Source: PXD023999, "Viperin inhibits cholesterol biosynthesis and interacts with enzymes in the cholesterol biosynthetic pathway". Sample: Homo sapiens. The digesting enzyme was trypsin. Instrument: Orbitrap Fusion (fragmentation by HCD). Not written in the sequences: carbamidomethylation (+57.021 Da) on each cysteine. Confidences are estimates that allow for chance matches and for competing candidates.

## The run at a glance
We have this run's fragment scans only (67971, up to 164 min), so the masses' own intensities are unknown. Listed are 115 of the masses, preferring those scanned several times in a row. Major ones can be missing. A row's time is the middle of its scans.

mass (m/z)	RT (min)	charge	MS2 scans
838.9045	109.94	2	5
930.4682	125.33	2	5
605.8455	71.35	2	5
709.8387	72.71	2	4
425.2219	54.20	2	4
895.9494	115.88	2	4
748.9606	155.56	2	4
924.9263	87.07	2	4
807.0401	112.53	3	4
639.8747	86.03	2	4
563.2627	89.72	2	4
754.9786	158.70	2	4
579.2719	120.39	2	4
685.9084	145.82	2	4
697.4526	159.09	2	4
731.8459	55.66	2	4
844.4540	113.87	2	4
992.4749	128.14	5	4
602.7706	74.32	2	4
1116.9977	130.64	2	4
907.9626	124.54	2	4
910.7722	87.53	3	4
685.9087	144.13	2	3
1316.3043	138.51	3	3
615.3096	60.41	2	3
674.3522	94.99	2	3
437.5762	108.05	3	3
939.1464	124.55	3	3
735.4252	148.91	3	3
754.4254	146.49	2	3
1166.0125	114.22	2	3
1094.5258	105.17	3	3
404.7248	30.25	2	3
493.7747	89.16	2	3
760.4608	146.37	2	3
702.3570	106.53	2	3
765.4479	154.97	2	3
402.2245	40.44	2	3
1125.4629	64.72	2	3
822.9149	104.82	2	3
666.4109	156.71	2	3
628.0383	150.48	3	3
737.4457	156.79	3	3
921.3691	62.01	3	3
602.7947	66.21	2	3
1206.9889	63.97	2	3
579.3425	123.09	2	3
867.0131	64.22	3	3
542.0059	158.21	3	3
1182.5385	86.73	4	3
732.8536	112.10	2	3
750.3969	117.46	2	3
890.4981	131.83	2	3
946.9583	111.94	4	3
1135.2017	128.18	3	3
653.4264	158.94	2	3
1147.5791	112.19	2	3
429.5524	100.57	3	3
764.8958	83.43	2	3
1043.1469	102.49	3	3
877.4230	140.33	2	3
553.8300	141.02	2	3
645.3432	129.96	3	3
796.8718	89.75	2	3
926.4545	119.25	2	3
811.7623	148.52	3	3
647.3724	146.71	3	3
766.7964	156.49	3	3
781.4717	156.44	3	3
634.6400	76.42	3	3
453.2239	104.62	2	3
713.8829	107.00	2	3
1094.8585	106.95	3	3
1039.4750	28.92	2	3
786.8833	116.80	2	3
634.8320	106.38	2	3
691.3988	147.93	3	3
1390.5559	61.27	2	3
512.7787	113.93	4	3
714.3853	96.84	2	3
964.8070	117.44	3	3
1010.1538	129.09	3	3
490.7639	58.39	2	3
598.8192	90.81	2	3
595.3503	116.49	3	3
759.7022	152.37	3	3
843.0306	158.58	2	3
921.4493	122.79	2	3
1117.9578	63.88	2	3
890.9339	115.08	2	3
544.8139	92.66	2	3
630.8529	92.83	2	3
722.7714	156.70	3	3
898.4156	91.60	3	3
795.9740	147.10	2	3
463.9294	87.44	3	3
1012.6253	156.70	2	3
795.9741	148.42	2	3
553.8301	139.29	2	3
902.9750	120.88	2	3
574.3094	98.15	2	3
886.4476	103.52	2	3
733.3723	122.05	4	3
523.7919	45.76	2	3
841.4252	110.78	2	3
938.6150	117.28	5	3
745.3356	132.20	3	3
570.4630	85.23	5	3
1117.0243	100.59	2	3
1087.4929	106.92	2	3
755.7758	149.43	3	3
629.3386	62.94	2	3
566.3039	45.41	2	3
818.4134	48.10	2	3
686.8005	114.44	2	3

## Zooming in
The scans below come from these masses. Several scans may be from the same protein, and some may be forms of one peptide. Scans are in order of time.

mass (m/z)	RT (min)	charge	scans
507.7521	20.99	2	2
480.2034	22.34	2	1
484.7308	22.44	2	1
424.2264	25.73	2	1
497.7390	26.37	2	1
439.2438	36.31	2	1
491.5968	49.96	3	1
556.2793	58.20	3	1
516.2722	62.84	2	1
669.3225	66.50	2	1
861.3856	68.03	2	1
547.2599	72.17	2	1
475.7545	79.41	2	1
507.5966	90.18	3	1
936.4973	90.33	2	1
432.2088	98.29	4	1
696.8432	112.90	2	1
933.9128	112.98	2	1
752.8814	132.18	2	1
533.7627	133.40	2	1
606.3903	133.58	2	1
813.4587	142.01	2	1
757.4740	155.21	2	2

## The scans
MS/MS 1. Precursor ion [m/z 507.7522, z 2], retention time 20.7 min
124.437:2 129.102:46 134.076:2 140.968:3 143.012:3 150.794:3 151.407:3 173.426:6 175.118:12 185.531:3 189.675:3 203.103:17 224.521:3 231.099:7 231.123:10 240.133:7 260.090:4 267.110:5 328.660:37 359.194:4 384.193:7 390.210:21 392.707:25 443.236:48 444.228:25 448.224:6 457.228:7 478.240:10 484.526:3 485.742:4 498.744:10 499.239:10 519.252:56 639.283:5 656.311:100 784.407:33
Proposed peptide: TEKHESQR
ID confidence: secure, 99%
Identified fragments:
124.437 2 unassigned
129.102 46 unassigned
134.076 2 unassigned
140.968 3 unassigned
143.012 3 unassigned
150.794 3 unassigned
151.407 3 unassigned
173.426 6 unassigned
175.118 12 y(1)
185.531 3 unassigned
189.675 3 unassigned
203.103 17 a(2)
224.521 3 unassigned
231.099 7 b(2)
231.123 10 unassigned
240.133 7 unassigned
260.090 4 unassigned
267.110 5 HE internal
328.660 37 y(5)^2
359.194 4 b(3)
384.193 7 y(6)-NH3^2
390.210 21 y(3)
392.707 25 y(6)^2
443.236 48 unassigned
444.228 25 unassigned
448.224 6 y(7)-H2O^2
457.228 7 y(7)^2
478.240 10 b(4)-H2O
484.526 3 unassigned
485.742 4 unassigned
498.744 10 p-H2O^2
499.239 10 p-NH3^2
519.252 56 y(4)
639.283 5 y(5)-NH3
656.311 100 y(5)
784.407 33 y(6)

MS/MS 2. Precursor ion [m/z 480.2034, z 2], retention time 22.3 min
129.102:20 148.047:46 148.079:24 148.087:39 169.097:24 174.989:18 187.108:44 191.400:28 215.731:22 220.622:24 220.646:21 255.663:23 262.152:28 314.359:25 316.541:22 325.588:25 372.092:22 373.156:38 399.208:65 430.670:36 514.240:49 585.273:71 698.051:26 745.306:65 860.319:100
Proposed peptide: VDCADHSR
ID confidence: secure, 99%
Identified fragments:
129.102 20 unassigned
148.047 46 unassigned
148.079 24 unassigned
148.087 39 unassigned
169.097 24 unassigned
174.989 18 unassigned
187.108 44 a(2)
191.400 28 unassigned
215.731 22 unassigned
220.622 24 unassigned
220.646 21 unassigned
255.663 23 unassigned
262.152 28 y(2)
314.359 25 unassigned
316.541 22 unassigned
325.588 25 unassigned
372.092 22 unassigned
373.156 38 y(6)^2
399.208 65 y(3)
430.670 36 y(7)^2
514.240 49 y(4)
585.273 71 y(5)
698.051 26 unassigned
745.306 65 y(6)
860.319 100 unassigned

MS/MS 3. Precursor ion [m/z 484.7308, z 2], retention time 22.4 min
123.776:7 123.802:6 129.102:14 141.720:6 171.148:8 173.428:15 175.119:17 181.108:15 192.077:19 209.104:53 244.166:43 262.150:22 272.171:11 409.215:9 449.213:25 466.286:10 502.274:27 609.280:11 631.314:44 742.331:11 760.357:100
Proposed peptide: AHEEANAAR
ID confidence: secure, 99%
Identified fragments:
123.776 7 unassigned
123.802 6 unassigned
129.102 14 unassigned
141.720 6 unassigned
171.148 8 unassigned
173.428 15 unassigned
175.119 17 y(1)
181.108 15 a(2)
192.077 19 unassigned
209.104 53 b(2)
244.166 43 unassigned
262.150 22 unassigned
272.171 11 unassigned
409.215 9 unassigned
449.213 25 y(8)^2
466.286 10 unassigned
502.274 27 y(5)
609.280 11 unassigned
631.314 44 y(6)
742.331 11 unassigned
760.357 100 y(7)

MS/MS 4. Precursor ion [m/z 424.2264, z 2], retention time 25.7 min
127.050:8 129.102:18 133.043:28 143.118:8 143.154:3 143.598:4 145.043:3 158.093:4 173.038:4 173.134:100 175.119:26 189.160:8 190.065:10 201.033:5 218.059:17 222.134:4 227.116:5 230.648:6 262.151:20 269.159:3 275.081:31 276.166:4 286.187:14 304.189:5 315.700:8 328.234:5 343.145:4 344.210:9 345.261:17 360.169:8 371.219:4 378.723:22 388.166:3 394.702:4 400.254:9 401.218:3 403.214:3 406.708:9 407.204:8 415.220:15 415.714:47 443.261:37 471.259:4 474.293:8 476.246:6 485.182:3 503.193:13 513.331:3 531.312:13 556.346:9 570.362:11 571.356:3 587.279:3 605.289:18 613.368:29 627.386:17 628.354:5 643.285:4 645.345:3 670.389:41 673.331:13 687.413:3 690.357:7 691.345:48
Proposed peptide: CGGIDK[Trimethyl]R
ID confidence: probable, 90%
Identified fragments:
127.050 8 unassigned
129.102 18 unassigned
133.043 28 a(1)
143.118 8 unassigned
143.154 3 unassigned
143.598 4 unassigned
145.043 3 unassigned
158.093 4 y(1)-NH3
173.038 4 unassigned
173.134 100 unassigned
175.119 26 y(1)
189.160 8 unassigned
190.065 10 a(2)
201.033 5 unassigned
218.059 17 b(2)
222.134 4 unassigned
227.116 5 unassigned
230.648 6 unassigned
262.151 20 unassigned
269.159 3 unassigned
275.081 31 b(3)
276.166 4 unassigned
286.187 14 unassigned
304.189 5 unassigned
315.700 8 y(5)^2
328.234 5 y(2)-NH3
343.145 4 unassigned
344.210 9 y(6)^2
345.261 17 y(2)
360.169 8 a(4)
371.219 4 unassigned
378.723 22 unassigned
388.166 3 b(4)
394.702 4 unassigned
400.254 9 unassigned
401.218 3 unassigned
403.214 3 unassigned
406.708 9 unassigned
407.204 8 unassigned
415.220 15 p-H2O^2
415.714 47 p-NH3^2
443.261 37 y(3)-NH3
471.259 4 unassigned
474.293 8 unassigned
476.246 6 unassigned
485.182 3 b(5)-H2O
503.193 13 b(5)
513.331 3 unassigned
531.312 13 unassigned
556.346 9 y(4)-NH3
570.362 11 unassigned
571.356 3 unassigned
587.279 3 unassigned
605.289 18 unassigned
613.368 29 y(5)-NH3
627.386 17 unassigned
628.354 5 unassigned
643.285 4 unassigned
645.345 3 unassigned
670.389 41 y(6)-NH3
673.331 13 b(6)
687.413 3 y(6)
690.357 7 unassigned
691.345 48 unassigned

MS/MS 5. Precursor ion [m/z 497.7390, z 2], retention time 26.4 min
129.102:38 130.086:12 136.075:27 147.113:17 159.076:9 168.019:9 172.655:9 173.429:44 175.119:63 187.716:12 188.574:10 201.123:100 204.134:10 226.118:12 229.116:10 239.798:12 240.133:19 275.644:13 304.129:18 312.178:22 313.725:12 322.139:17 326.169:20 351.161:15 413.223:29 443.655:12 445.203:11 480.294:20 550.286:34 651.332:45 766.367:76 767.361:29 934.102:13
Proposed peptide: DIDTHTHR
ID confidence: secure, 99%
Identified fragments:
129.102 38 unassigned
130.086 12 unassigned
136.075 27 unassigned
147.113 17 unassigned
159.076 9 unassigned
168.019 9 unassigned
172.655 9 unassigned
173.429 44 unassigned
175.119 63 y(1)
187.716 12 unassigned
188.574 10 unassigned
201.123 100 a(2)
204.134 10 unassigned
226.118 12 unassigned
229.116 10 b(2)
239.798 12 unassigned
240.133 19 unassigned
275.644 13 y(4)^2
304.129 18 unassigned
312.178 22 y(2)
313.725 12 unassigned
322.139 17 unassigned
326.169 20 y(5)^2
351.161 15 unassigned
413.223 29 y(3)
443.655 12 unassigned
445.203 11 unassigned
480.294 20 unassigned
550.286 34 y(4)
651.332 45 y(5)
766.367 76 y(6)
767.361 29 unassigned
934.102 13 unassigned

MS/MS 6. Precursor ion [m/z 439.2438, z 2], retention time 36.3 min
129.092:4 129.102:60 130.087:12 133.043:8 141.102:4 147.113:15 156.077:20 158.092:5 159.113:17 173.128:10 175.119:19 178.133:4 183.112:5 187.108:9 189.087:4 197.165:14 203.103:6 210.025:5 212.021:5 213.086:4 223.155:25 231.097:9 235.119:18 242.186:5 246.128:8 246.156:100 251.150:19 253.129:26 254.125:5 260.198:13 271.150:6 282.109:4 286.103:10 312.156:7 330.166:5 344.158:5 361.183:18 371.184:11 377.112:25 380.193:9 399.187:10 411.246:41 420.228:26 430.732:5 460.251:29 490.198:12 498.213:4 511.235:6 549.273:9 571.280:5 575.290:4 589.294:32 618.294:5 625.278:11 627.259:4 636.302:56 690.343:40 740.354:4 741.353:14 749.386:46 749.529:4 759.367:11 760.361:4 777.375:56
Proposed peptide: KLSECLK
ID confidence: secure, 99%
Identified fragments:
129.092 4 unassigned
129.102 60 y(1)-H2O
130.087 12 y(1)-NH3
133.043 8 immonium C(cam)
141.102 4 unassigned
147.113 15 y(1)
156.077 20 unassigned
158.092 5 unassigned
159.113 17 unassigned
173.128 10 unassigned
175.119 19 unassigned
178.133 4 unassigned
183.112 5 unassigned
187.108 9 unassigned
189.087 4 unassigned
197.165 14 unassigned
203.103 6 unassigned
210.025 5 unassigned
212.021 5 unassigned
213.086 4 unassigned
223.155 25 unassigned
231.097 9 unassigned
235.119 18 unassigned
242.186 5 b(2)
246.128 8 unassigned
246.156 100 unassigned
251.150 19 unassigned
253.129 26 unassigned
254.125 5 unassigned
260.198 13 y(2)
271.150 6 unassigned
282.109 4 unassigned
286.103 10 unassigned
312.156 7 unassigned
330.166 5 unassigned
344.158 5 unassigned
361.183 18 unassigned
371.184 11 unassigned
377.112 25 unassigned
380.193 9 unassigned
399.187 10 unassigned
411.246 41 unassigned
420.228 26 y(3)
430.732 5 p-NH3^2
460.251 29 unassigned
490.198 12 unassigned
498.213 4 unassigned
511.235 6 unassigned
549.273 9 y(4)
571.280 5 unassigned
575.290 4 unassigned
589.294 32 unassigned
618.294 5 b(5)
625.278 11 unassigned
627.259 4 unassigned
636.302 56 y(5)
690.343 40 unassigned
740.354 4 unassigned
741.353 14 unassigned
749.386 46 y(6)
749.529 4 unassigned
759.367 11 unassigned
760.361 4 unassigned
777.375 56 unassigned
Probable co-eluting peptide: VSTEVDAR (2+, m/z 438.72): y(1) 175.12, b(2) 187.11, y(2) 246.16, y(3) 361.18, y(4) 460.25, y(5) 589.29, y(6) 690.34, y(7) 777.38

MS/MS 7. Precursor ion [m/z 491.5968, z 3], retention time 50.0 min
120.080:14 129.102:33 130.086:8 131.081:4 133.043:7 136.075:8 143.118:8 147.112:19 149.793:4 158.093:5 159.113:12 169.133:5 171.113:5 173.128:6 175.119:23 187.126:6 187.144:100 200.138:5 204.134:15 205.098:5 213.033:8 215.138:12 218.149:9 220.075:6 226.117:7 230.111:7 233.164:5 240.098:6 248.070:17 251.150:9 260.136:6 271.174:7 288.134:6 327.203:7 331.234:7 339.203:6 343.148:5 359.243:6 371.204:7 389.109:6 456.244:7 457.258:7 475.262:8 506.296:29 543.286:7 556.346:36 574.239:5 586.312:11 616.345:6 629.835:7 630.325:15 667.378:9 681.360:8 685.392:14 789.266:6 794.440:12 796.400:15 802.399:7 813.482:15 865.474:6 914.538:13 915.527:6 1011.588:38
Proposed peptide: TLSCPTKEPQIAK
ID confidence: secure, 99%
Identified fragments:
120.080 14 unassigned
129.102 33 y(1)-H2O
130.086 8 y(1)-NH3
131.081 4 unassigned
133.043 7 immonium C(cam)
136.075 8 unassigned
143.118 8 unassigned
147.112 19 y(1)
149.793 4 unassigned
158.093 5 unassigned
159.113 12 unassigned
169.133 5 unassigned
171.113 5 unassigned
173.128 6 unassigned
175.119 23 unassigned
187.126 6 unassigned
187.144 100 a(2)
200.138 5 y(2)-H2O
204.134 15 unassigned
205.098 5 unassigned
213.033 8 unassigned
215.138 12 b(2)
218.149 9 y(2)
220.075 6 SC-CO internal
226.117 7 PQ internal
230.111 7 unassigned
233.164 5 unassigned
240.098 6 unassigned
248.070 17 SC internal
251.150 9 unassigned
260.136 6 unassigned
271.174 7 unassigned
288.134 6 unassigned
327.203 7 PTK internal
331.234 7 y(3)
339.203 6 PQI internal
343.148 5 unassigned
359.243 6 unassigned
371.204 7 unassigned
389.109 6 unassigned
456.244 7 PTKE internal
457.258 7 unassigned
475.262 8 unassigned
506.296 29 y(9)^2
543.286 7 unassigned
556.346 36 y(5)
574.239 5 unassigned
586.312 11 y(10)^2
616.345 6 unassigned
629.835 7 y(11)^2
630.325 15 unassigned
667.378 9 y(6)-H2O
681.360 8 PTKEPQ internal
685.392 14 y(6)
789.266 6 unassigned
794.440 12 unassigned
796.400 15 unassigned
802.399 7 unassigned
813.482 15 y(7)
865.474 6 unassigned
914.538 13 y(8)
915.527 6 unassigned
1011.588 38 y(9)

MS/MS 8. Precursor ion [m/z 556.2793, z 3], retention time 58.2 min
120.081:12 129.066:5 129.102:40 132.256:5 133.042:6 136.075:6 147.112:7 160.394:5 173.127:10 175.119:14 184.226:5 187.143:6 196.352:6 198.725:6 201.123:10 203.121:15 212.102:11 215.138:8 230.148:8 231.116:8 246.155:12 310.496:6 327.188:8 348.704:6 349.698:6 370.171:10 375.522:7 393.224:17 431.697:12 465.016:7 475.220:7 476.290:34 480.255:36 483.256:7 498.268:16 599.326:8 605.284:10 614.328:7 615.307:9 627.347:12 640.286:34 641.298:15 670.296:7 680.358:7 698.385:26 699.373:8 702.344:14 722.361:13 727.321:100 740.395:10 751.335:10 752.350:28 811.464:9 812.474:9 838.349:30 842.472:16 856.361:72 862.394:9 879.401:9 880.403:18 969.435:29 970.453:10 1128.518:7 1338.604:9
Proposed peptide: VTKPNSALESCSFAR
ID confidence: secure, 99%
Identified fragments:
120.081 12 immonium F
129.066 5 unassigned
129.102 40 unassigned
132.256 5 unassigned
133.042 6 immonium C(cam)
136.075 6 unassigned
147.112 7 unassigned
160.394 5 unassigned
173.127 10 a(2)
175.119 14 y(1)
184.226 5 unassigned
187.143 6 unassigned
196.352 6 unassigned
198.725 6 unassigned
201.123 10 b(2)
203.121 15 unassigned
212.102 11 PN internal
215.138 8 unassigned
230.148 8 TK internal
231.116 8 unassigned
246.155 12 y(2)
310.496 6 unassigned
327.188 8 unassigned
348.704 6 unassigned
349.698 6 b(7)^2
370.171 10 PNSA internal
375.522 7 unassigned
393.224 17 y(3)
431.697 12 unassigned
465.016 7 unassigned
475.220 7 unassigned
476.290 34 unassigned
480.255 36 y(4)
483.256 7 PNSAL internal
498.268 16 unassigned
599.326 8 unassigned
605.284 10 unassigned
614.328 7 unassigned
615.307 9 unassigned
627.347 12 b(6)
640.286 34 y(5)
641.298 15 unassigned
670.296 7 unassigned
680.358 7 unassigned
698.385 26 b(7)
699.373 8 unassigned
702.344 14 b(13)-H2O^2
722.361 13 unassigned
727.321 100 y(6)
740.395 10 unassigned
751.335 10 unassigned
752.350 28 unassigned
811.464 9 b(8)
812.474 9 b(8) isotope
838.349 30 y(7)-H2O
842.472 16 unassigned
856.361 72 y(7)
862.394 9 unassigned
879.401 9 unassigned
880.403 18 unassigned
969.435 29 y(8)
970.453 10 unassigned
1128.518 7 unassigned
1338.604 9 y(12)

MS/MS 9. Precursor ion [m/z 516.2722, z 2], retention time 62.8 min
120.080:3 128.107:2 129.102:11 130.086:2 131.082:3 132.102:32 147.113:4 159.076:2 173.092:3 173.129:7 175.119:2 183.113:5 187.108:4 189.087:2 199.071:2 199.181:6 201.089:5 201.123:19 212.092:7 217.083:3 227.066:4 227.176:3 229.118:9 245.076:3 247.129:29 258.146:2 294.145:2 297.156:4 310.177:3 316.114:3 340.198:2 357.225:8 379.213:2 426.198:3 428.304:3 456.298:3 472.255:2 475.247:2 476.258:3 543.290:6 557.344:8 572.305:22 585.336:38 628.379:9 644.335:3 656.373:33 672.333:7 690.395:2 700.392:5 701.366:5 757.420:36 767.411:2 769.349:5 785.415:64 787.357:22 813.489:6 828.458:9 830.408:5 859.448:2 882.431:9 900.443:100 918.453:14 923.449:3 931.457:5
Proposed peptide: ISRVEAEDL
ID confidence: secure, 99%
Identified fragments:
120.080 3 unassigned
128.107 2 unassigned
129.102 11 unassigned
130.086 2 unassigned
131.082 3 unassigned
132.102 32 y(1)
147.113 4 unassigned
159.076 2 unassigned
173.092 3 EA-CO internal
173.129 7 a(2)
175.119 2 unassigned
183.113 5 b(2)-H2O
187.108 4 unassigned
189.087 2 unassigned
199.071 2 unassigned
199.181 6 unassigned
201.089 5 EA internal
201.123 19 b(2)
212.092 7 unassigned
217.083 3 ED-CO internal
227.066 4 ED-H2O internal
227.176 3 unassigned
229.118 9 y(2)-H2O
245.076 3 ED internal
247.129 29 y(2)
258.146 2 unassigned
294.145 2 unassigned
297.156 4 unassigned
310.177 3 unassigned
316.114 3 AED internal
340.198 2 b(3)-NH3
357.225 8 b(3)
379.213 2 unassigned
426.198 3 unassigned
428.304 3 unassigned
456.298 3 b(4)
472.255 2 SRVE internal
475.247 2 unassigned
476.258 3 unassigned
543.290 6 unassigned
557.344 8 a(5)
572.305 22 unassigned
585.336 38 b(5)
628.379 9 a(6)
644.335 3 unassigned
656.373 33 b(6)
672.333 7 unassigned
690.395 2 unassigned
700.392 5 unassigned
701.366 5 unassigned
757.420 36 a(7)
767.411 2 b(7)-H2O
769.349 5 unassigned
785.415 64 b(7)
787.357 22 unassigned
813.489 6 unassigned
828.458 9 unassigned
830.408 5 unassigned
859.448 2 unassigned
882.431 9 b(8)-H2O
900.443 100 b(8)
918.453 14 y(8)
923.449 3 unassigned
931.457 5 unassigned

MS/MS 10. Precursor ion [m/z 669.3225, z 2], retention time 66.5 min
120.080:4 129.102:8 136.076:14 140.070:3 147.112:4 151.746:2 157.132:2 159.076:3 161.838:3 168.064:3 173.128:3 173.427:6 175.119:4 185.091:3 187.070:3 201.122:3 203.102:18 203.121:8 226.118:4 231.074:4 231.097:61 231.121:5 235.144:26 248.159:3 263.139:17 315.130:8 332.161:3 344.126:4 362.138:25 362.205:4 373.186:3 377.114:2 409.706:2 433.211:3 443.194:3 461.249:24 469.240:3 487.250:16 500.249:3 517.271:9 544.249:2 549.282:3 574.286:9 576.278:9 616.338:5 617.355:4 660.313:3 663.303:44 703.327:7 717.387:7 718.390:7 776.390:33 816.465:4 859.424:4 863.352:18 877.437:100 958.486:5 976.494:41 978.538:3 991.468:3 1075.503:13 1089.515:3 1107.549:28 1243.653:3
Proposed peptide: TEMVTISDASQR
ID confidence: secure, 99%
Identified fragments:
120.080 4 unassigned
129.102 8 unassigned
136.076 14 unassigned
140.070 3 unassigned
147.112 4 unassigned
151.746 2 unassigned
157.132 2 unassigned
159.076 3 AS internal
161.838 3 unassigned
168.064 3 unassigned
173.128 3 VT-CO internal
173.427 6 unassigned
175.119 4 y(1)
185.091 3 unassigned
187.070 3 unassigned
201.122 3 VT internal
203.102 18 a(2)
203.121 8 unassigned
226.118 4 unassigned
231.074 4 unassigned
231.097 61 b(2)
231.121 5 unassigned
235.144 26 unassigned
248.159 3 unassigned
263.139 17 unassigned
315.130 8 unassigned
332.161 3 y(6)^2
344.126 4 b(3)-H2O
362.138 25 b(3)
362.205 4 unassigned
373.186 3 y(3)-NH3
377.114 2 unassigned
409.706 2 unassigned
433.211 3 unassigned
443.194 3 b(4)-H2O
461.249 24 y(4)
469.240 3 unassigned
487.250 16 unassigned
500.249 3 unassigned
517.271 9 unassigned
544.249 2 b(5)-H2O
549.282 3 unassigned
574.286 9 unassigned
576.278 9 y(5)
616.338 5 unassigned
617.355 4 unassigned
660.313 3 p-H2O^2
663.303 44 y(6)
703.327 7 unassigned
717.387 7 unassigned
718.390 7 unassigned
776.390 33 y(7)
816.465 4 unassigned
859.424 4 y(8)-H2O
863.352 18 unassigned
877.437 100 y(8)
958.486 5 y(9)-H2O
976.494 41 y(9)
978.538 3 unassigned
991.468 3 unassigned
1075.503 13 unassigned
1089.515 3 unassigned
1107.549 28 y(10)
1243.653 3 unassigned
Probable co-eluting peptide: GEQVPLHGGSPQVTVTGPSR (3+, m/z 668.35): b(2) 187.07, b(3) 315.13, y(5) 517.27, y(6) 616.34, y(7) 717.39

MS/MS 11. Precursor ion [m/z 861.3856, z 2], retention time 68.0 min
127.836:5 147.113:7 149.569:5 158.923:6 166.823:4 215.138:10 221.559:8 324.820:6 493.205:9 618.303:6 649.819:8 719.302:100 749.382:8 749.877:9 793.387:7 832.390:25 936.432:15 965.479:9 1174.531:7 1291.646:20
Proposed peptide: SSTSNANDIIPECADK
ID confidence: probable, 90%
Identified fragments:
127.836 5 unassigned
147.113 7 y(1)
149.569 5 unassigned
158.923 6 unassigned
166.823 4 unassigned
215.138 10 unassigned
221.559 8 unassigned
324.820 6 unassigned
493.205 9 y(4)
618.303 6 unassigned
649.819 8 unassigned
719.302 100 y(6)
749.382 8 unassigned
749.877 9 unassigned
793.387 7 unassigned
832.390 25 y(7)
936.432 15 unassigned
965.479 9 unassigned
1174.531 7 y(10)
1291.646 20 unassigned

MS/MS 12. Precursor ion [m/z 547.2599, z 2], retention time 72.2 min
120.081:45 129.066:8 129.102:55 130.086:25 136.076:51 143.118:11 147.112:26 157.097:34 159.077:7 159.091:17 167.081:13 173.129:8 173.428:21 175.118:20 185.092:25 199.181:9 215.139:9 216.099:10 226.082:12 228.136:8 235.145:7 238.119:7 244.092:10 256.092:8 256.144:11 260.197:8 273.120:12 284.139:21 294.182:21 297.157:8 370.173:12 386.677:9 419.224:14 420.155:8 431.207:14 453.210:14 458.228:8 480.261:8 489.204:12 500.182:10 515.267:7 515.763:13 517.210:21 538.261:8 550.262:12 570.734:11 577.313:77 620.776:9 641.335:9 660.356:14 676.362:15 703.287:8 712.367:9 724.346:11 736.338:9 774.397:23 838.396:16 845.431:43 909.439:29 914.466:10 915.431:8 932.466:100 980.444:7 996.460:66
Proposed peptide: PSANM[Oxidation]PWFK
ID confidence: secure, 99%
Identified fragments:
120.081 45 immonium F
129.066 8 unassigned
129.102 55 y(1)-H2O
130.086 25 y(1)-NH3
136.076 51 unassigned
143.118 11 unassigned
147.112 26 y(1)
157.097 34 a(2)
159.077 7 SA internal
159.091 17 immonium W
167.081 13 b(2)-H2O
173.129 8 unassigned
173.428 21 unassigned
175.118 20 unassigned
185.092 25 b(2)
199.181 9 unassigned
215.139 9 unassigned
216.099 10 unassigned
226.082 12 unassigned
228.136 8 a(3)
235.145 7 unassigned
238.119 7 b(3)-H2O
244.092 10 unassigned
256.092 8 unassigned
256.144 11 PW-CO internal
260.197 8 unassigned
273.120 12 SAN internal
284.139 21 PW internal
294.182 21 y(2)
297.157 8 unassigned
370.173 12 b(4)
386.677 9 unassigned
419.224 14 unassigned
420.155 8 SANM[Oxidation] internal
431.207 14 PWF internal
453.210 14 b(5)-CH4SO
458.228 8 unassigned
480.261 8 y(3)
489.204 12 unassigned
500.182 10 b(5)-NH3
515.267 7 unassigned
515.763 13 unassigned
517.210 21 b(5)
538.261 8 p-H2O^2
550.262 12 b(6)-CH4SO
570.734 11 unassigned
577.313 77 y(4)
620.776 9 unassigned
641.335 9 unassigned
660.356 14 y(5)-CH4SO
676.362 15 unassigned
703.287 8 unassigned
712.367 9 unassigned
724.346 11 y(5)
736.338 9 b(7)-CH4SO
774.397 23 y(6)-CH4SO
838.396 16 y(6)
845.431 43 y(7)-CH4SO
909.439 29 y(7)
914.466 10 unassigned
915.431 8 unassigned
932.466 100 y(8)-CH4SO
980.444 7 unassigned
996.460 66 y(8)

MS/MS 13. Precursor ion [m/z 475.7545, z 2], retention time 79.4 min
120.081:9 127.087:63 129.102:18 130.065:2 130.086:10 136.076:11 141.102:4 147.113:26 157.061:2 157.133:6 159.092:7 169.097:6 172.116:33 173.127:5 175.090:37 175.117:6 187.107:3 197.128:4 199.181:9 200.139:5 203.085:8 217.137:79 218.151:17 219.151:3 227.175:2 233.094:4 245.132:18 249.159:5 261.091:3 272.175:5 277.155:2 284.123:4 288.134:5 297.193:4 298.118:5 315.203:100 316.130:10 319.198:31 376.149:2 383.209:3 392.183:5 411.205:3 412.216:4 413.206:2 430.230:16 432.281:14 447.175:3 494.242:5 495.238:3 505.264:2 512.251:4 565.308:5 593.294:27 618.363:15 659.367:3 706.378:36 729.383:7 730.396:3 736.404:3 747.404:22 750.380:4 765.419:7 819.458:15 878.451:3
Proposed peptide: MLIYDPAK
ID confidence: secure, 99%
Identified fragments:
120.081 9 unassigned
127.087 63 unassigned
129.102 18 y(1)-H2O
130.065 2 unassigned
130.086 10 y(1)-NH3
136.076 11 immonium Y
141.102 4 PA-CO internal
147.113 26 y(1)
157.061 2 unassigned
157.133 6 unassigned
159.092 7 unassigned
169.097 6 PA internal
172.116 33 unassigned
173.127 5 unassigned
175.090 37 unassigned
175.117 6 unassigned
187.107 3 unassigned
197.128 4 unassigned
199.181 9 LI-CO internal
200.139 5 y(2)-H2O
203.085 8 unassigned
217.137 79 a(2)
218.151 17 y(2)
219.151 3 unassigned
227.175 2 LI internal
233.094 4 unassigned
245.132 18 b(2)
249.159 5 IY-CO internal
261.091 3 unassigned
272.175 5 unassigned
277.155 2 IY internal
284.123 4 DPA internal
288.134 5 unassigned
297.193 4 y(3)-H2O
298.118 5 unassigned
315.203 100 y(3)
316.130 10 unassigned
319.198 31 unassigned
376.149 2 YDP internal
383.209 3 unassigned
392.183 5 IYD internal
411.205 3 unassigned
412.216 4 y(4)-H2O
413.206 2 y(4)-NH3
430.230 16 y(4)
432.281 14 unassigned
447.175 3 unassigned
494.242 5 unassigned
495.238 3 unassigned
505.264 2 LIYD internal
512.251 4 unassigned
565.308 5 unassigned
593.294 27 y(5)
618.363 15 unassigned
659.367 3 unassigned
706.378 36 y(6)
729.383 7 unassigned
730.396 3 unassigned
736.404 3 unassigned
747.404 22 unassigned
750.380 4 unassigned
765.419 7 unassigned
819.458 15 y(7)
878.451 3 unassigned
Probable co-eluting peptide: AMEWITAK (2+, m/z 475.24): b(2) 203.09, y(3) 319.20, y(4) 432.28, y(5) 618.36, y(6) 747.40, y(7) 878.45

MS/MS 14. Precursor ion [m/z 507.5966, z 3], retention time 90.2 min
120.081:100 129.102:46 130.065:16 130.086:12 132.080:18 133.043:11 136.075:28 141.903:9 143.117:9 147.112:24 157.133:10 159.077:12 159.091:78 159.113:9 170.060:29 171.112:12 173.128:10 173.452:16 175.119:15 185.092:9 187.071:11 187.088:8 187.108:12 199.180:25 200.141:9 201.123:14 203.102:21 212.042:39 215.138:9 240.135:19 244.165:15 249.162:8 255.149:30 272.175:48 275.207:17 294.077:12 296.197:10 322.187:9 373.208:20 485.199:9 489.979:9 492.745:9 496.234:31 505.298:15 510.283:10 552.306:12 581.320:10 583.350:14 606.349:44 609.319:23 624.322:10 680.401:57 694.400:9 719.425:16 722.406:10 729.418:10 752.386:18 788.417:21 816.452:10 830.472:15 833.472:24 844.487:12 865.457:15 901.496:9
Proposed peptide: WISDWNLTTEKK
ID confidence: secure, 99%
Identified fragments:
120.081 100 unassigned
129.102 46 y(1)-H2O
130.065 16 unassigned
130.086 12 y(1)-NH3
132.080 18 unassigned
133.043 11 unassigned
136.075 28 unassigned
141.903 9 unassigned
143.117 9 unassigned
147.112 24 y(1)
157.133 10 unassigned
159.077 12 unassigned
159.091 78 immonium W
159.113 9 unassigned
170.060 29 unassigned
171.112 12 unassigned
173.128 10 unassigned
173.452 16 unassigned
175.119 15 unassigned
185.092 9 unassigned
187.071 11 unassigned
187.088 8 unassigned
187.108 12 unassigned
199.180 25 unassigned
200.141 9 unassigned
201.123 14 unassigned
203.102 21 unassigned
212.042 39 unassigned
215.138 9 unassigned
240.135 19 unassigned
244.165 15 unassigned
249.162 8 unassigned
255.149 30 unassigned
272.175 48 a(2)
275.207 17 y(2)
294.077 12 unassigned
296.197 10 unassigned
322.187 9 unassigned
373.208 20 unassigned
485.199 9 unassigned
489.979 9 unassigned
492.745 9 unassigned
496.234 31 unassigned
505.298 15 y(4)
510.283 10 y(8)^2
552.306 12 unassigned
581.320 10 unassigned
583.350 14 unassigned
606.349 44 y(5)
609.319 23 unassigned
624.322 10 unassigned
680.401 57 unassigned
694.400 9 unassigned
719.425 16 y(6)
722.406 10 unassigned
729.418 10 unassigned
752.386 18 unassigned
788.417 21 unassigned
816.452 10 y(7)-NH3
830.472 15 unassigned
833.472 24 y(7)
844.487 12 unassigned
865.457 15 unassigned
901.496 9 unassigned

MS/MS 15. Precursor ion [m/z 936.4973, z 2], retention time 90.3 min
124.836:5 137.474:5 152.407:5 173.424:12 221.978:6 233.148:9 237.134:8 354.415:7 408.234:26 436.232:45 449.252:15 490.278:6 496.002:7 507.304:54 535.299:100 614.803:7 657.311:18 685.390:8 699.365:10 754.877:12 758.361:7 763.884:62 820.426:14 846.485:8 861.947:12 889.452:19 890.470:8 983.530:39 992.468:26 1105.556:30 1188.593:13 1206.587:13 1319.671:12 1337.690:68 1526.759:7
Proposed peptide: LGQHVPTLHPTSEELTI
ID confidence: probable, 90%
Identified fragments:
124.836 5 unassigned
137.474 5 unassigned
152.407 5 unassigned
173.424 12 unassigned
221.978 6 unassigned
233.148 9 y(2)
237.134 8 HV internal
354.415 7 unassigned
408.234 26 a(4)
436.232 45 b(4)
449.252 15 PTLH internal
490.278 6 unassigned
496.002 7 unassigned
507.304 54 a(5)
535.299 100 b(5)
614.803 7 unassigned
657.311 18 PTSEEL internal
685.390 8 unassigned
699.365 10 b(13)^2
754.877 12 b(14)-H2O^2
758.361 7 unassigned
763.884 62 b(14)^2
820.426 14 b(15)^2
846.485 8 b(8)
861.947 12 b(16)-H2O^2
889.452 19 y(8)
890.470 8 unassigned
983.530 39 unassigned
992.468 26 unassigned
1105.556 30 unassigned
1188.593 13 unassigned
1206.587 13 unassigned
1319.671 12 unassigned
1337.690 68 y(12)
1526.759 7 b(14)

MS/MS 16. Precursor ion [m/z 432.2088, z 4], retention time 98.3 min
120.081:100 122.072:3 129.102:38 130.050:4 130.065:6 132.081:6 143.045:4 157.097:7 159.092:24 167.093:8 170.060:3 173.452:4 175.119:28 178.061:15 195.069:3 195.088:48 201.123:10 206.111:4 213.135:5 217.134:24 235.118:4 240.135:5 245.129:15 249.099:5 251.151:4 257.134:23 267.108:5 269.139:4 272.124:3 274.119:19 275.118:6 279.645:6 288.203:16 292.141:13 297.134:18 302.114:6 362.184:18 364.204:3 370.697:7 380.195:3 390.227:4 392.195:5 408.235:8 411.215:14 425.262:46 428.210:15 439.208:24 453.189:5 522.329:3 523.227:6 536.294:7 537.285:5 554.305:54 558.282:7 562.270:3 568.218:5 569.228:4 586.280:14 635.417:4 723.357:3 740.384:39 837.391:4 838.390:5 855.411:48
Proposed peptide: GHPFFEGVDWEHIR
ID confidence: secure, 99%
Identified fragments:
120.081 100 immonium F
122.072 3 unassigned
129.102 38 GV-CO internal
130.050 4 unassigned
130.065 6 unassigned
132.081 6 unassigned
143.045 4 unassigned
157.097 7 GV internal
159.092 24 immonium W
167.093 8 a(2)
170.060 3 unassigned
173.452 4 unassigned
175.119 28 y(1)
178.061 15 unassigned
195.069 3 unassigned
195.088 48 b(2)
201.123 10 unassigned
206.111 4 unassigned
213.135 5 y(3)^2
217.134 24 PF-CO internal
235.118 4 HP internal
240.135 5 unassigned
245.129 15 PF internal
249.099 5 EH-H2O internal
251.151 4 HI internal
257.134 23 unassigned
267.108 5 EH internal
269.139 4 unassigned
272.124 3 GVD internal
274.119 19 DW-CO internal
275.118 6 unassigned
279.645 6 unassigned
288.203 16 y(2)
292.141 13 b(3)
297.134 18 unassigned
302.114 6 DW internal
362.184 18 y(5)-NH3^2
364.204 3 unassigned
370.697 7 y(5)^2
380.195 3 EHI internal
390.227 4 unassigned
392.195 5 PFF internal
408.235 8 y(3)-NH3
411.215 14 a(4)
425.262 46 y(3)
428.210 15 y(6)^2
439.208 24 b(4)
453.189 5 WEH internal
522.329 3 unassigned
523.227 6 unassigned
536.294 7 y(4)-H2O
537.285 5 unassigned
554.305 54 y(4)
558.282 7 a(5)
562.270 3 unassigned
568.218 5 DWEH internal
569.228 4 unassigned
586.280 14 b(5)
635.417 4 unassigned
723.357 3 y(5)-NH3
740.384 39 y(5)
837.391 4 unassigned
838.390 5 y(6)-NH3
855.411 48 y(6)

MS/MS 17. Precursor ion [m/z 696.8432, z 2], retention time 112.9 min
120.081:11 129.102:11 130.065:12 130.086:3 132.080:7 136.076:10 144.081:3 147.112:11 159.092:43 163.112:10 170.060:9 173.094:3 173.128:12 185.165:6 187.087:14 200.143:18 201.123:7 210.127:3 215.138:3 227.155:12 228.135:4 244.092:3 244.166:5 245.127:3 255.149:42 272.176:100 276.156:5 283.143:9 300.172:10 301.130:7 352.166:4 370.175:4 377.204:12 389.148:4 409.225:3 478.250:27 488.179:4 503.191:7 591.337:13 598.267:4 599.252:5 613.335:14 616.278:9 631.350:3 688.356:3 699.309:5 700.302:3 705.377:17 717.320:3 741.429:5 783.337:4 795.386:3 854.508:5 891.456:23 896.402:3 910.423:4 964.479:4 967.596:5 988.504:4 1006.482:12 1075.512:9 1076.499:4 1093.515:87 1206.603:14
Against scan 14, the neutral mass is about 128.10 Da lighter. Shared peaks include scan 14's y(1). Shifted by that mass: that scan's y(4) to 377.20 (y(3) here), y(5) to 478.25 (y(4) here), y(6) to 591.34 (y(5) here), y(7) to 705.38 (y(6) here).
Proposed peptide: WISDWNLTTEK
ID confidence: secure, 99%
Identified fragments:
120.081 11 unassigned
129.102 11 y(1)-H2O
130.065 12 unassigned
130.086 3 y(1)-NH3
132.080 7 unassigned
136.076 10 unassigned
144.081 3 unassigned
147.112 11 y(1)
159.092 43 immonium W
163.112 10 unassigned
170.060 9 unassigned
173.094 3 unassigned
173.128 12 IS-CO internal
185.165 6 unassigned
187.087 14 unassigned
200.143 18 unassigned
201.123 7 IS internal
210.127 3 unassigned
215.138 3 LT internal
227.155 12 unassigned
228.135 4 NL internal
244.092 3 unassigned
244.166 5 unassigned
245.127 3 unassigned
255.149 42 unassigned
272.176 100 a(2)
276.156 5 y(2)
283.143 9 unassigned
300.172 10 b(2)
301.130 7 WN internal
352.166 4 unassigned
370.175 4 unassigned
377.204 12 y(3)
389.148 4 SDW internal
409.225 3 unassigned
478.250 27 y(4)
488.179 4 unassigned
503.191 7 SDWN internal
591.337 13 y(5)
598.267 4 unassigned
599.252 5 unassigned
613.335 14 unassigned
616.278 9 unassigned
631.350 3 unassigned
688.356 3 y(6)-NH3
699.309 5 unassigned
700.302 3 unassigned
705.377 17 y(6)
717.320 3 unassigned
741.429 5 unassigned
783.337 4 unassigned
795.386 3 unassigned
854.508 5 unassigned
891.456 23 y(7)
896.402 3 unassigned
910.423 4 unassigned
964.479 4 unassigned
967.596 5 unassigned
988.504 4 unassigned
1006.482 12 y(8)
1075.512 9 y(9)-H2O
1076.499 4 y(9)-NH3
1093.515 87 y(9)
1206.603 14 y(10)

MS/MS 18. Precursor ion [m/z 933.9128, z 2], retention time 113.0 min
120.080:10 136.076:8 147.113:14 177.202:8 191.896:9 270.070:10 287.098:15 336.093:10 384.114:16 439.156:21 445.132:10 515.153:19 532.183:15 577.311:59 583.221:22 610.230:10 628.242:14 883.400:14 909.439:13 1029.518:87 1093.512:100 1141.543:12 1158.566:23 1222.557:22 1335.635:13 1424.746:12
Against scan 12, this peptide measures about 773.31 Da heavier. The peaks in common include scan 12's y(1), y(4) and y(7).
Proposed peptide: NGDNMLEPSANM[Oxidation]PWFK
ID confidence: probable, 90%
Identified fragments:
120.080 10 immonium F
136.076 8 unassigned
147.113 14 y(1)
177.202 8 unassigned
191.896 9 unassigned
270.070 10 b(3)-NH3
287.098 15 b(3)
336.093 10 unassigned
384.114 16 b(4)-NH3
439.156 21 unassigned
445.132 10 unassigned
515.153 19 b(5)-NH3
532.183 15 b(5)
577.311 59 y(4)
583.221 22 unassigned
610.230 10 unassigned
628.242 14 b(6)-NH3
883.400 14 unassigned
909.439 13 y(7)
1029.518 87 y(9)-CH4SO
1093.512 100 y(9)
1141.543 12 unassigned
1158.566 23 unassigned
1222.557 22 y(10)
1335.635 13 y(11)
1424.746 12 unassigned

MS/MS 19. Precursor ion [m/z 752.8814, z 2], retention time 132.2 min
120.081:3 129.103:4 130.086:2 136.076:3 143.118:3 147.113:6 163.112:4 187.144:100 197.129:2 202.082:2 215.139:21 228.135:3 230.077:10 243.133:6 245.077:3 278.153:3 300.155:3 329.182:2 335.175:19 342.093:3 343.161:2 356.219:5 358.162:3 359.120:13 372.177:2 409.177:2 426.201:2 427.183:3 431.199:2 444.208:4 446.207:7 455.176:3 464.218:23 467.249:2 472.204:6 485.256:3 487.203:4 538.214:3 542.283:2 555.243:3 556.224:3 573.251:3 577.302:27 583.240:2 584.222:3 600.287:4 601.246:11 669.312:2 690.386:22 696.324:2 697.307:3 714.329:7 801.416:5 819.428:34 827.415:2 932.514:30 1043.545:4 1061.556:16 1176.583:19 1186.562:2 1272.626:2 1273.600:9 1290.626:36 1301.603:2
Proposed peptide: TLNDELEIIEGMK
ID confidence: secure, 99%
Identified fragments:
120.081 3 unassigned
129.103 4 y(1)-H2O
130.086 2 y(1)-NH3
136.076 3 unassigned
143.118 3 unassigned
147.113 6 y(1)
163.112 4 unassigned
187.144 100 a(2)
197.129 2 b(2)-H2O
202.082 2 ND-CO internal
215.139 21 b(2)
228.135 3 LN internal
230.077 10 ND internal
243.133 6 EL internal
245.077 3 DE internal
278.153 3 y(2)
300.155 3 IEG internal
329.182 2 b(3)
335.175 19 y(3)
342.093 3 unassigned
343.161 2 LND internal
356.219 5 LEI internal
358.162 3 DEL internal
359.120 13 NDE internal
372.177 2 ELE internal
409.177 2 unassigned
426.201 2 b(4)-H2O
427.183 3 b(4)-NH3
431.199 2 IEGM internal
444.208 4 b(4)
446.207 7 y(4)-H2O
455.176 3 unassigned
464.218 23 y(4)
467.249 2 unassigned
472.204 6 LNDE internal
485.256 3 unassigned
487.203 4 DELE internal
538.214 3 unassigned
542.283 2 unassigned
555.243 3 b(5)-H2O
556.224 3 b(5)-NH3
573.251 3 b(5)
577.302 27 y(5)
583.240 2 unassigned
584.222 3 unassigned
600.287 4 unassigned
601.246 11 unassigned
669.312 2 b(6)-NH3
690.386 22 y(6)
696.324 2 unassigned
697.307 3 unassigned
714.329 7 unassigned
801.416 5 y(7)-H2O
819.428 34 y(7)
827.415 2 unassigned
932.514 30 y(8)
1043.545 4 y(9)-H2O
1061.556 16 y(9)
1176.583 19 y(10)
1186.562 2 unassigned
1272.626 2 y(11)-H2O
1273.600 9 y(11)-NH3
1290.626 36 y(11)
1301.603 2 unassigned

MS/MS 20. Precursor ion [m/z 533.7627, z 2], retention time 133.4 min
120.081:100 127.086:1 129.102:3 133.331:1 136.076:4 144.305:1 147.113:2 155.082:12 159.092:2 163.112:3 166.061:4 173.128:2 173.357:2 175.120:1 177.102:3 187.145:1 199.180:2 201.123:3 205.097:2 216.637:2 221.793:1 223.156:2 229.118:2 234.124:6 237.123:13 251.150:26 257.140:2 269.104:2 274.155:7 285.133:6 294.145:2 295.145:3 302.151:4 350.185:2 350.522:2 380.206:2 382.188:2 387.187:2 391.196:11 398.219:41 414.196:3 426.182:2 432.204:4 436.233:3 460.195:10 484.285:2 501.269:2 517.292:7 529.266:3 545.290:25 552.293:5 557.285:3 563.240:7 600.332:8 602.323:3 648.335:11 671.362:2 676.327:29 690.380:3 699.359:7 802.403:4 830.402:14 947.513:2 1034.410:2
Proposed peptide: LHFFMPGFA
ID confidence: secure, 99%
Identified fragments:
120.081 100 immonium F
127.086 1 PG-CO internal
129.102 3 unassigned
133.331 1 unassigned
136.076 4 unassigned
144.305 1 unassigned
147.113 2 unassigned
155.082 12 PG internal
159.092 2 unassigned
163.112 3 unassigned
166.061 4 unassigned
173.128 2 unassigned
173.357 2 unassigned
175.120 1 unassigned
177.102 3 GF-CO internal
187.145 1 unassigned
199.180 2 unassigned
201.123 3 unassigned
205.097 2 GF internal
216.637 2 unassigned
221.793 1 unassigned
223.156 2 a(2)
229.118 2 unassigned
234.124 6 unassigned
237.123 13 y(2)
251.150 26 b(2)
257.140 2 HF-CO internal
269.104 2 unassigned
274.155 7 unassigned
285.133 6 HF internal
294.145 2 y(3)
295.145 3 FF internal
302.151 4 PGF internal
350.185 2 unassigned
350.522 2 unassigned
380.206 2 b(3)-H2O
382.188 2 unassigned
387.187 2 unassigned
391.196 11 y(4)
398.219 41 b(3)
414.196 3 unassigned
426.182 2 FFM internal
432.204 4 HFF internal
436.233 3 unassigned
460.195 10 unassigned
484.285 2 unassigned
501.269 2 unassigned
517.292 7 a(4)
529.266 3 unassigned
545.290 25 b(4)
552.293 5 unassigned
557.285 3 unassigned
563.240 7 HFFM internal
600.332 8 unassigned
602.323 3 unassigned
648.335 11 a(5)
671.362 2 unassigned
676.327 29 b(5)
690.380 3 unassigned
699.359 7 unassigned
802.403 4 a(7)
830.402 14 b(7)
947.513 2 unassigned
1034.410 2 unassigned

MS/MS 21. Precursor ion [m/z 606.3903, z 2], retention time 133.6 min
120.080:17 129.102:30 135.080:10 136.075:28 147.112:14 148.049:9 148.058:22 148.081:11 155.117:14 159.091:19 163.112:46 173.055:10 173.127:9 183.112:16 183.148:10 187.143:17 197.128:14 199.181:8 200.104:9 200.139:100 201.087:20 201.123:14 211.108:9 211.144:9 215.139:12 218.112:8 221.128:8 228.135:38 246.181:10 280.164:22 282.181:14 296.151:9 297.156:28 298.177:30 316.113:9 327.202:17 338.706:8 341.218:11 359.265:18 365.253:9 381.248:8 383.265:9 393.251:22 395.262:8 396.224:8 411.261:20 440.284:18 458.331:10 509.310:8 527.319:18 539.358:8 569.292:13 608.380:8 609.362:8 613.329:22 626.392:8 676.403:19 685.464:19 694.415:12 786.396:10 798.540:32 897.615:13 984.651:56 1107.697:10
Proposed peptide: NLSVLNLVIVK
ID confidence: secure, 99%
Identified fragments:
120.080 17 unassigned
129.102 30 y(1)-H2O
135.080 10 unassigned
136.075 28 unassigned
147.112 14 y(1)
148.049 9 unassigned
148.058 22 unassigned
148.081 11 unassigned
155.117 14 unassigned
159.091 19 unassigned
163.112 46 unassigned
173.055 10 unassigned
173.127 9 unassigned
183.112 16 unassigned
183.148 10 unassigned
187.143 17 unassigned
197.128 14 unassigned
199.181 8 unassigned
200.104 9 unassigned
200.139 100 a(2)
201.087 20 unassigned
201.123 14 unassigned
211.108 9 b(2)-NH3
211.144 9 unassigned
215.139 12 unassigned
218.112 8 unassigned
221.128 8 unassigned
228.135 38 b(2)
246.181 10 y(2)
280.164 22 unassigned
282.181 14 unassigned
296.151 9 unassigned
297.156 28 b(3)-H2O
298.177 30 unassigned
316.113 9 unassigned
327.202 17 VLN internal
338.706 8 unassigned
341.218 11 LNL internal
359.265 18 y(3)
365.253 9 unassigned
381.248 8 unassigned
383.265 9 unassigned
393.251 22 unassigned
395.262 8 unassigned
396.224 8 b(4)-H2O
411.261 20 unassigned
440.284 18 VLNL internal
458.331 10 y(4)
509.310 8 b(5)-H2O
527.319 18 b(5)
539.358 8 unassigned
569.292 13 unassigned
608.380 8 unassigned
609.362 8 unassigned
613.329 22 unassigned
626.392 8 unassigned
676.403 19 unassigned
685.464 19 y(6)
694.415 12 unassigned
786.396 10 unassigned
798.540 32 y(7)
897.615 13 y(8)
984.651 56 y(9)
1107.697 10 unassigned

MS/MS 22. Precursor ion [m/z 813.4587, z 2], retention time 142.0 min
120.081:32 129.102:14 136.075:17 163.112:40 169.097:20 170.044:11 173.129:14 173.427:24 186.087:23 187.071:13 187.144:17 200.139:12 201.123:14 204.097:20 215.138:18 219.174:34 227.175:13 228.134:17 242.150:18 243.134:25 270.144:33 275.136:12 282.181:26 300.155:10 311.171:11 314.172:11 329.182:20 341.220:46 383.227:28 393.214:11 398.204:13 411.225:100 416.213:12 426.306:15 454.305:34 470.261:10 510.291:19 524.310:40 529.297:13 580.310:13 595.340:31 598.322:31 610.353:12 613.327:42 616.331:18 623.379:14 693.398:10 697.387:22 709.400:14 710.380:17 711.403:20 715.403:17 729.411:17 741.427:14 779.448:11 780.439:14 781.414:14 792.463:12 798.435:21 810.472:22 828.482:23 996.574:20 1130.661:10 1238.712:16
Proposed peptide: ISSIQSIVPALEIANA
ID confidence: secure, 98%
Identified fragments:
120.081 32 unassigned
129.102 14 unassigned
136.075 17 unassigned
163.112 40 unassigned
169.097 20 unassigned
170.044 11 unassigned
173.129 14 a(2)
173.427 24 unassigned
186.087 23 y(2)-H2O
187.071 13 y(2)-NH3
187.144 17 unassigned
200.139 12 unassigned
201.123 14 b(2)
204.097 20 y(2)
215.138 18 unassigned
219.174 34 unassigned
227.175 13 unassigned
228.134 17 unassigned
242.150 18 unassigned
243.134 25 unassigned
270.144 33 b(3)-H2O
275.136 12 y(3)
282.181 26 PAL internal
300.155 10 unassigned
311.171 11 SIQ-H2O internal
314.172 11 ALE internal
329.182 20 SIQ internal
341.220 46 unassigned
383.227 28 b(4)-H2O
393.214 11 unassigned
398.204 13 unassigned
411.225 100 PALE internal
416.213 12 SSIQ internal
426.306 15 unassigned
454.305 34 unassigned
470.261 10 unassigned
510.291 19 unassigned
524.310 40 PALEI internal
529.297 13 b(5)
580.310 13 unassigned
595.340 31 unassigned
598.322 31 b(6)-H2O
610.353 12 unassigned
613.327 42 y(6)-NH3
616.331 18 b(6)
623.379 14 unassigned
693.398 10 unassigned
697.387 22 unassigned
709.400 14 unassigned
710.380 17 unassigned
711.403 20 b(7)-H2O
715.403 17 unassigned
729.411 17 b(7)
741.427 14 unassigned
779.448 11 unassigned
780.439 14 unassigned
781.414 14 y(8)-NH3
792.463 12 unassigned
798.435 21 y(8)
810.472 22 b(8)-H2O
828.482 23 b(8)
996.574 20 b(10)
1130.661 10 unassigned
1238.712 16 b(12)

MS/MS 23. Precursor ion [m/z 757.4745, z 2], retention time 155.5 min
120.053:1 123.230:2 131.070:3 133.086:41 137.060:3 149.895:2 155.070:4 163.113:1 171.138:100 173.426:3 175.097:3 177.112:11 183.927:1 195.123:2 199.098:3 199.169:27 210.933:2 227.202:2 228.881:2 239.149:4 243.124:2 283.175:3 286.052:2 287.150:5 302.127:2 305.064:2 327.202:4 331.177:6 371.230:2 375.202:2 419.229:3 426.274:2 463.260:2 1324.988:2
Proposed peptide: none found

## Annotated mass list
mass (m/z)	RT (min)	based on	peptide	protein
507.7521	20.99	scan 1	TEKHESQR	CTTN (or a close relative)
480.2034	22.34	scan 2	VDCADHSR	SAR1A
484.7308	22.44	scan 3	AHEEANAAR	PRPF3
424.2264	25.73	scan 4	CGGIDK[Trimethyl]R	EEF1A1 (or a close relative)
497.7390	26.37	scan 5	DIDTHTHR	DDX42
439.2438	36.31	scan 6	KLSECLK	BAX
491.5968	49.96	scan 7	TLSCPTKEPQIAK	POGLUT3
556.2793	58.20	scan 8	VTKPNSALESCSFAR	RANGAP1
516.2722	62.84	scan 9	ISRVEAEDL	-
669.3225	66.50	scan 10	TEMVTISDASQR	EPB41L2
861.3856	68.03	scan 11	SSTSNANDIIPECADK	IQGAP2
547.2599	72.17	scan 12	PSANM[Oxidation]PWFK	EEF1A1 (or a close relative)
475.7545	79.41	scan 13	MLIYDPAK	CDK1
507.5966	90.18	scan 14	WISDWNLTTEKK	EIF3M
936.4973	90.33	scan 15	LGQHVPTLHPTSEELTI	SAR1A (or a close relative)
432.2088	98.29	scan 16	GHPFFEGVDWEHIR	STK38L
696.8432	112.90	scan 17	WISDWNLTTEK	EIF3M
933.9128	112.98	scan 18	NGDNMLEPSANM[Oxidation]PWFK	EEF1A1 (or a close relative)
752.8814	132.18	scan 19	TLNDELEIIEGMK	HSPD1
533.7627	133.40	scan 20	LHFFMPGFA	TUBB (or a close relative)
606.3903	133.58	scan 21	NLSVLNLVIVK	RPS6
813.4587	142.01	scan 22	ISSIQSIVPALEIANA	HSPD1
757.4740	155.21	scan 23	unassigned	-

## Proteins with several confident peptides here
- Scans 2 and 15: 2 peptides of Small COPII coat GTPase SAR1A (SAR1A, Q9NR31). These scans cover residues 50-66 and 100-107 of its 198 residues. 1 of the peptides could also come from a close relative.
- Scans 4, 12 and 18: 3 peptides of Elongation factor 1-alpha 1 (EEF1A1, P68104). These scans cover residues 31-37 and 197-212 of its 462 residues. Each could also come from a close relative.
- Scans 14 and 17: 2 peptides of Eukaryotic translation initiation factor 3 subunit M (EIF3M, Q7L2H7). These scans cover residues 150-161 of its 374 residues.
- Scans 19 and 22: 2 peptides of 60 kDa heat shock protein, mitochondrial (HSPD1, P10809). These scans cover residues 206-218 and 251-266 of its 573 residues.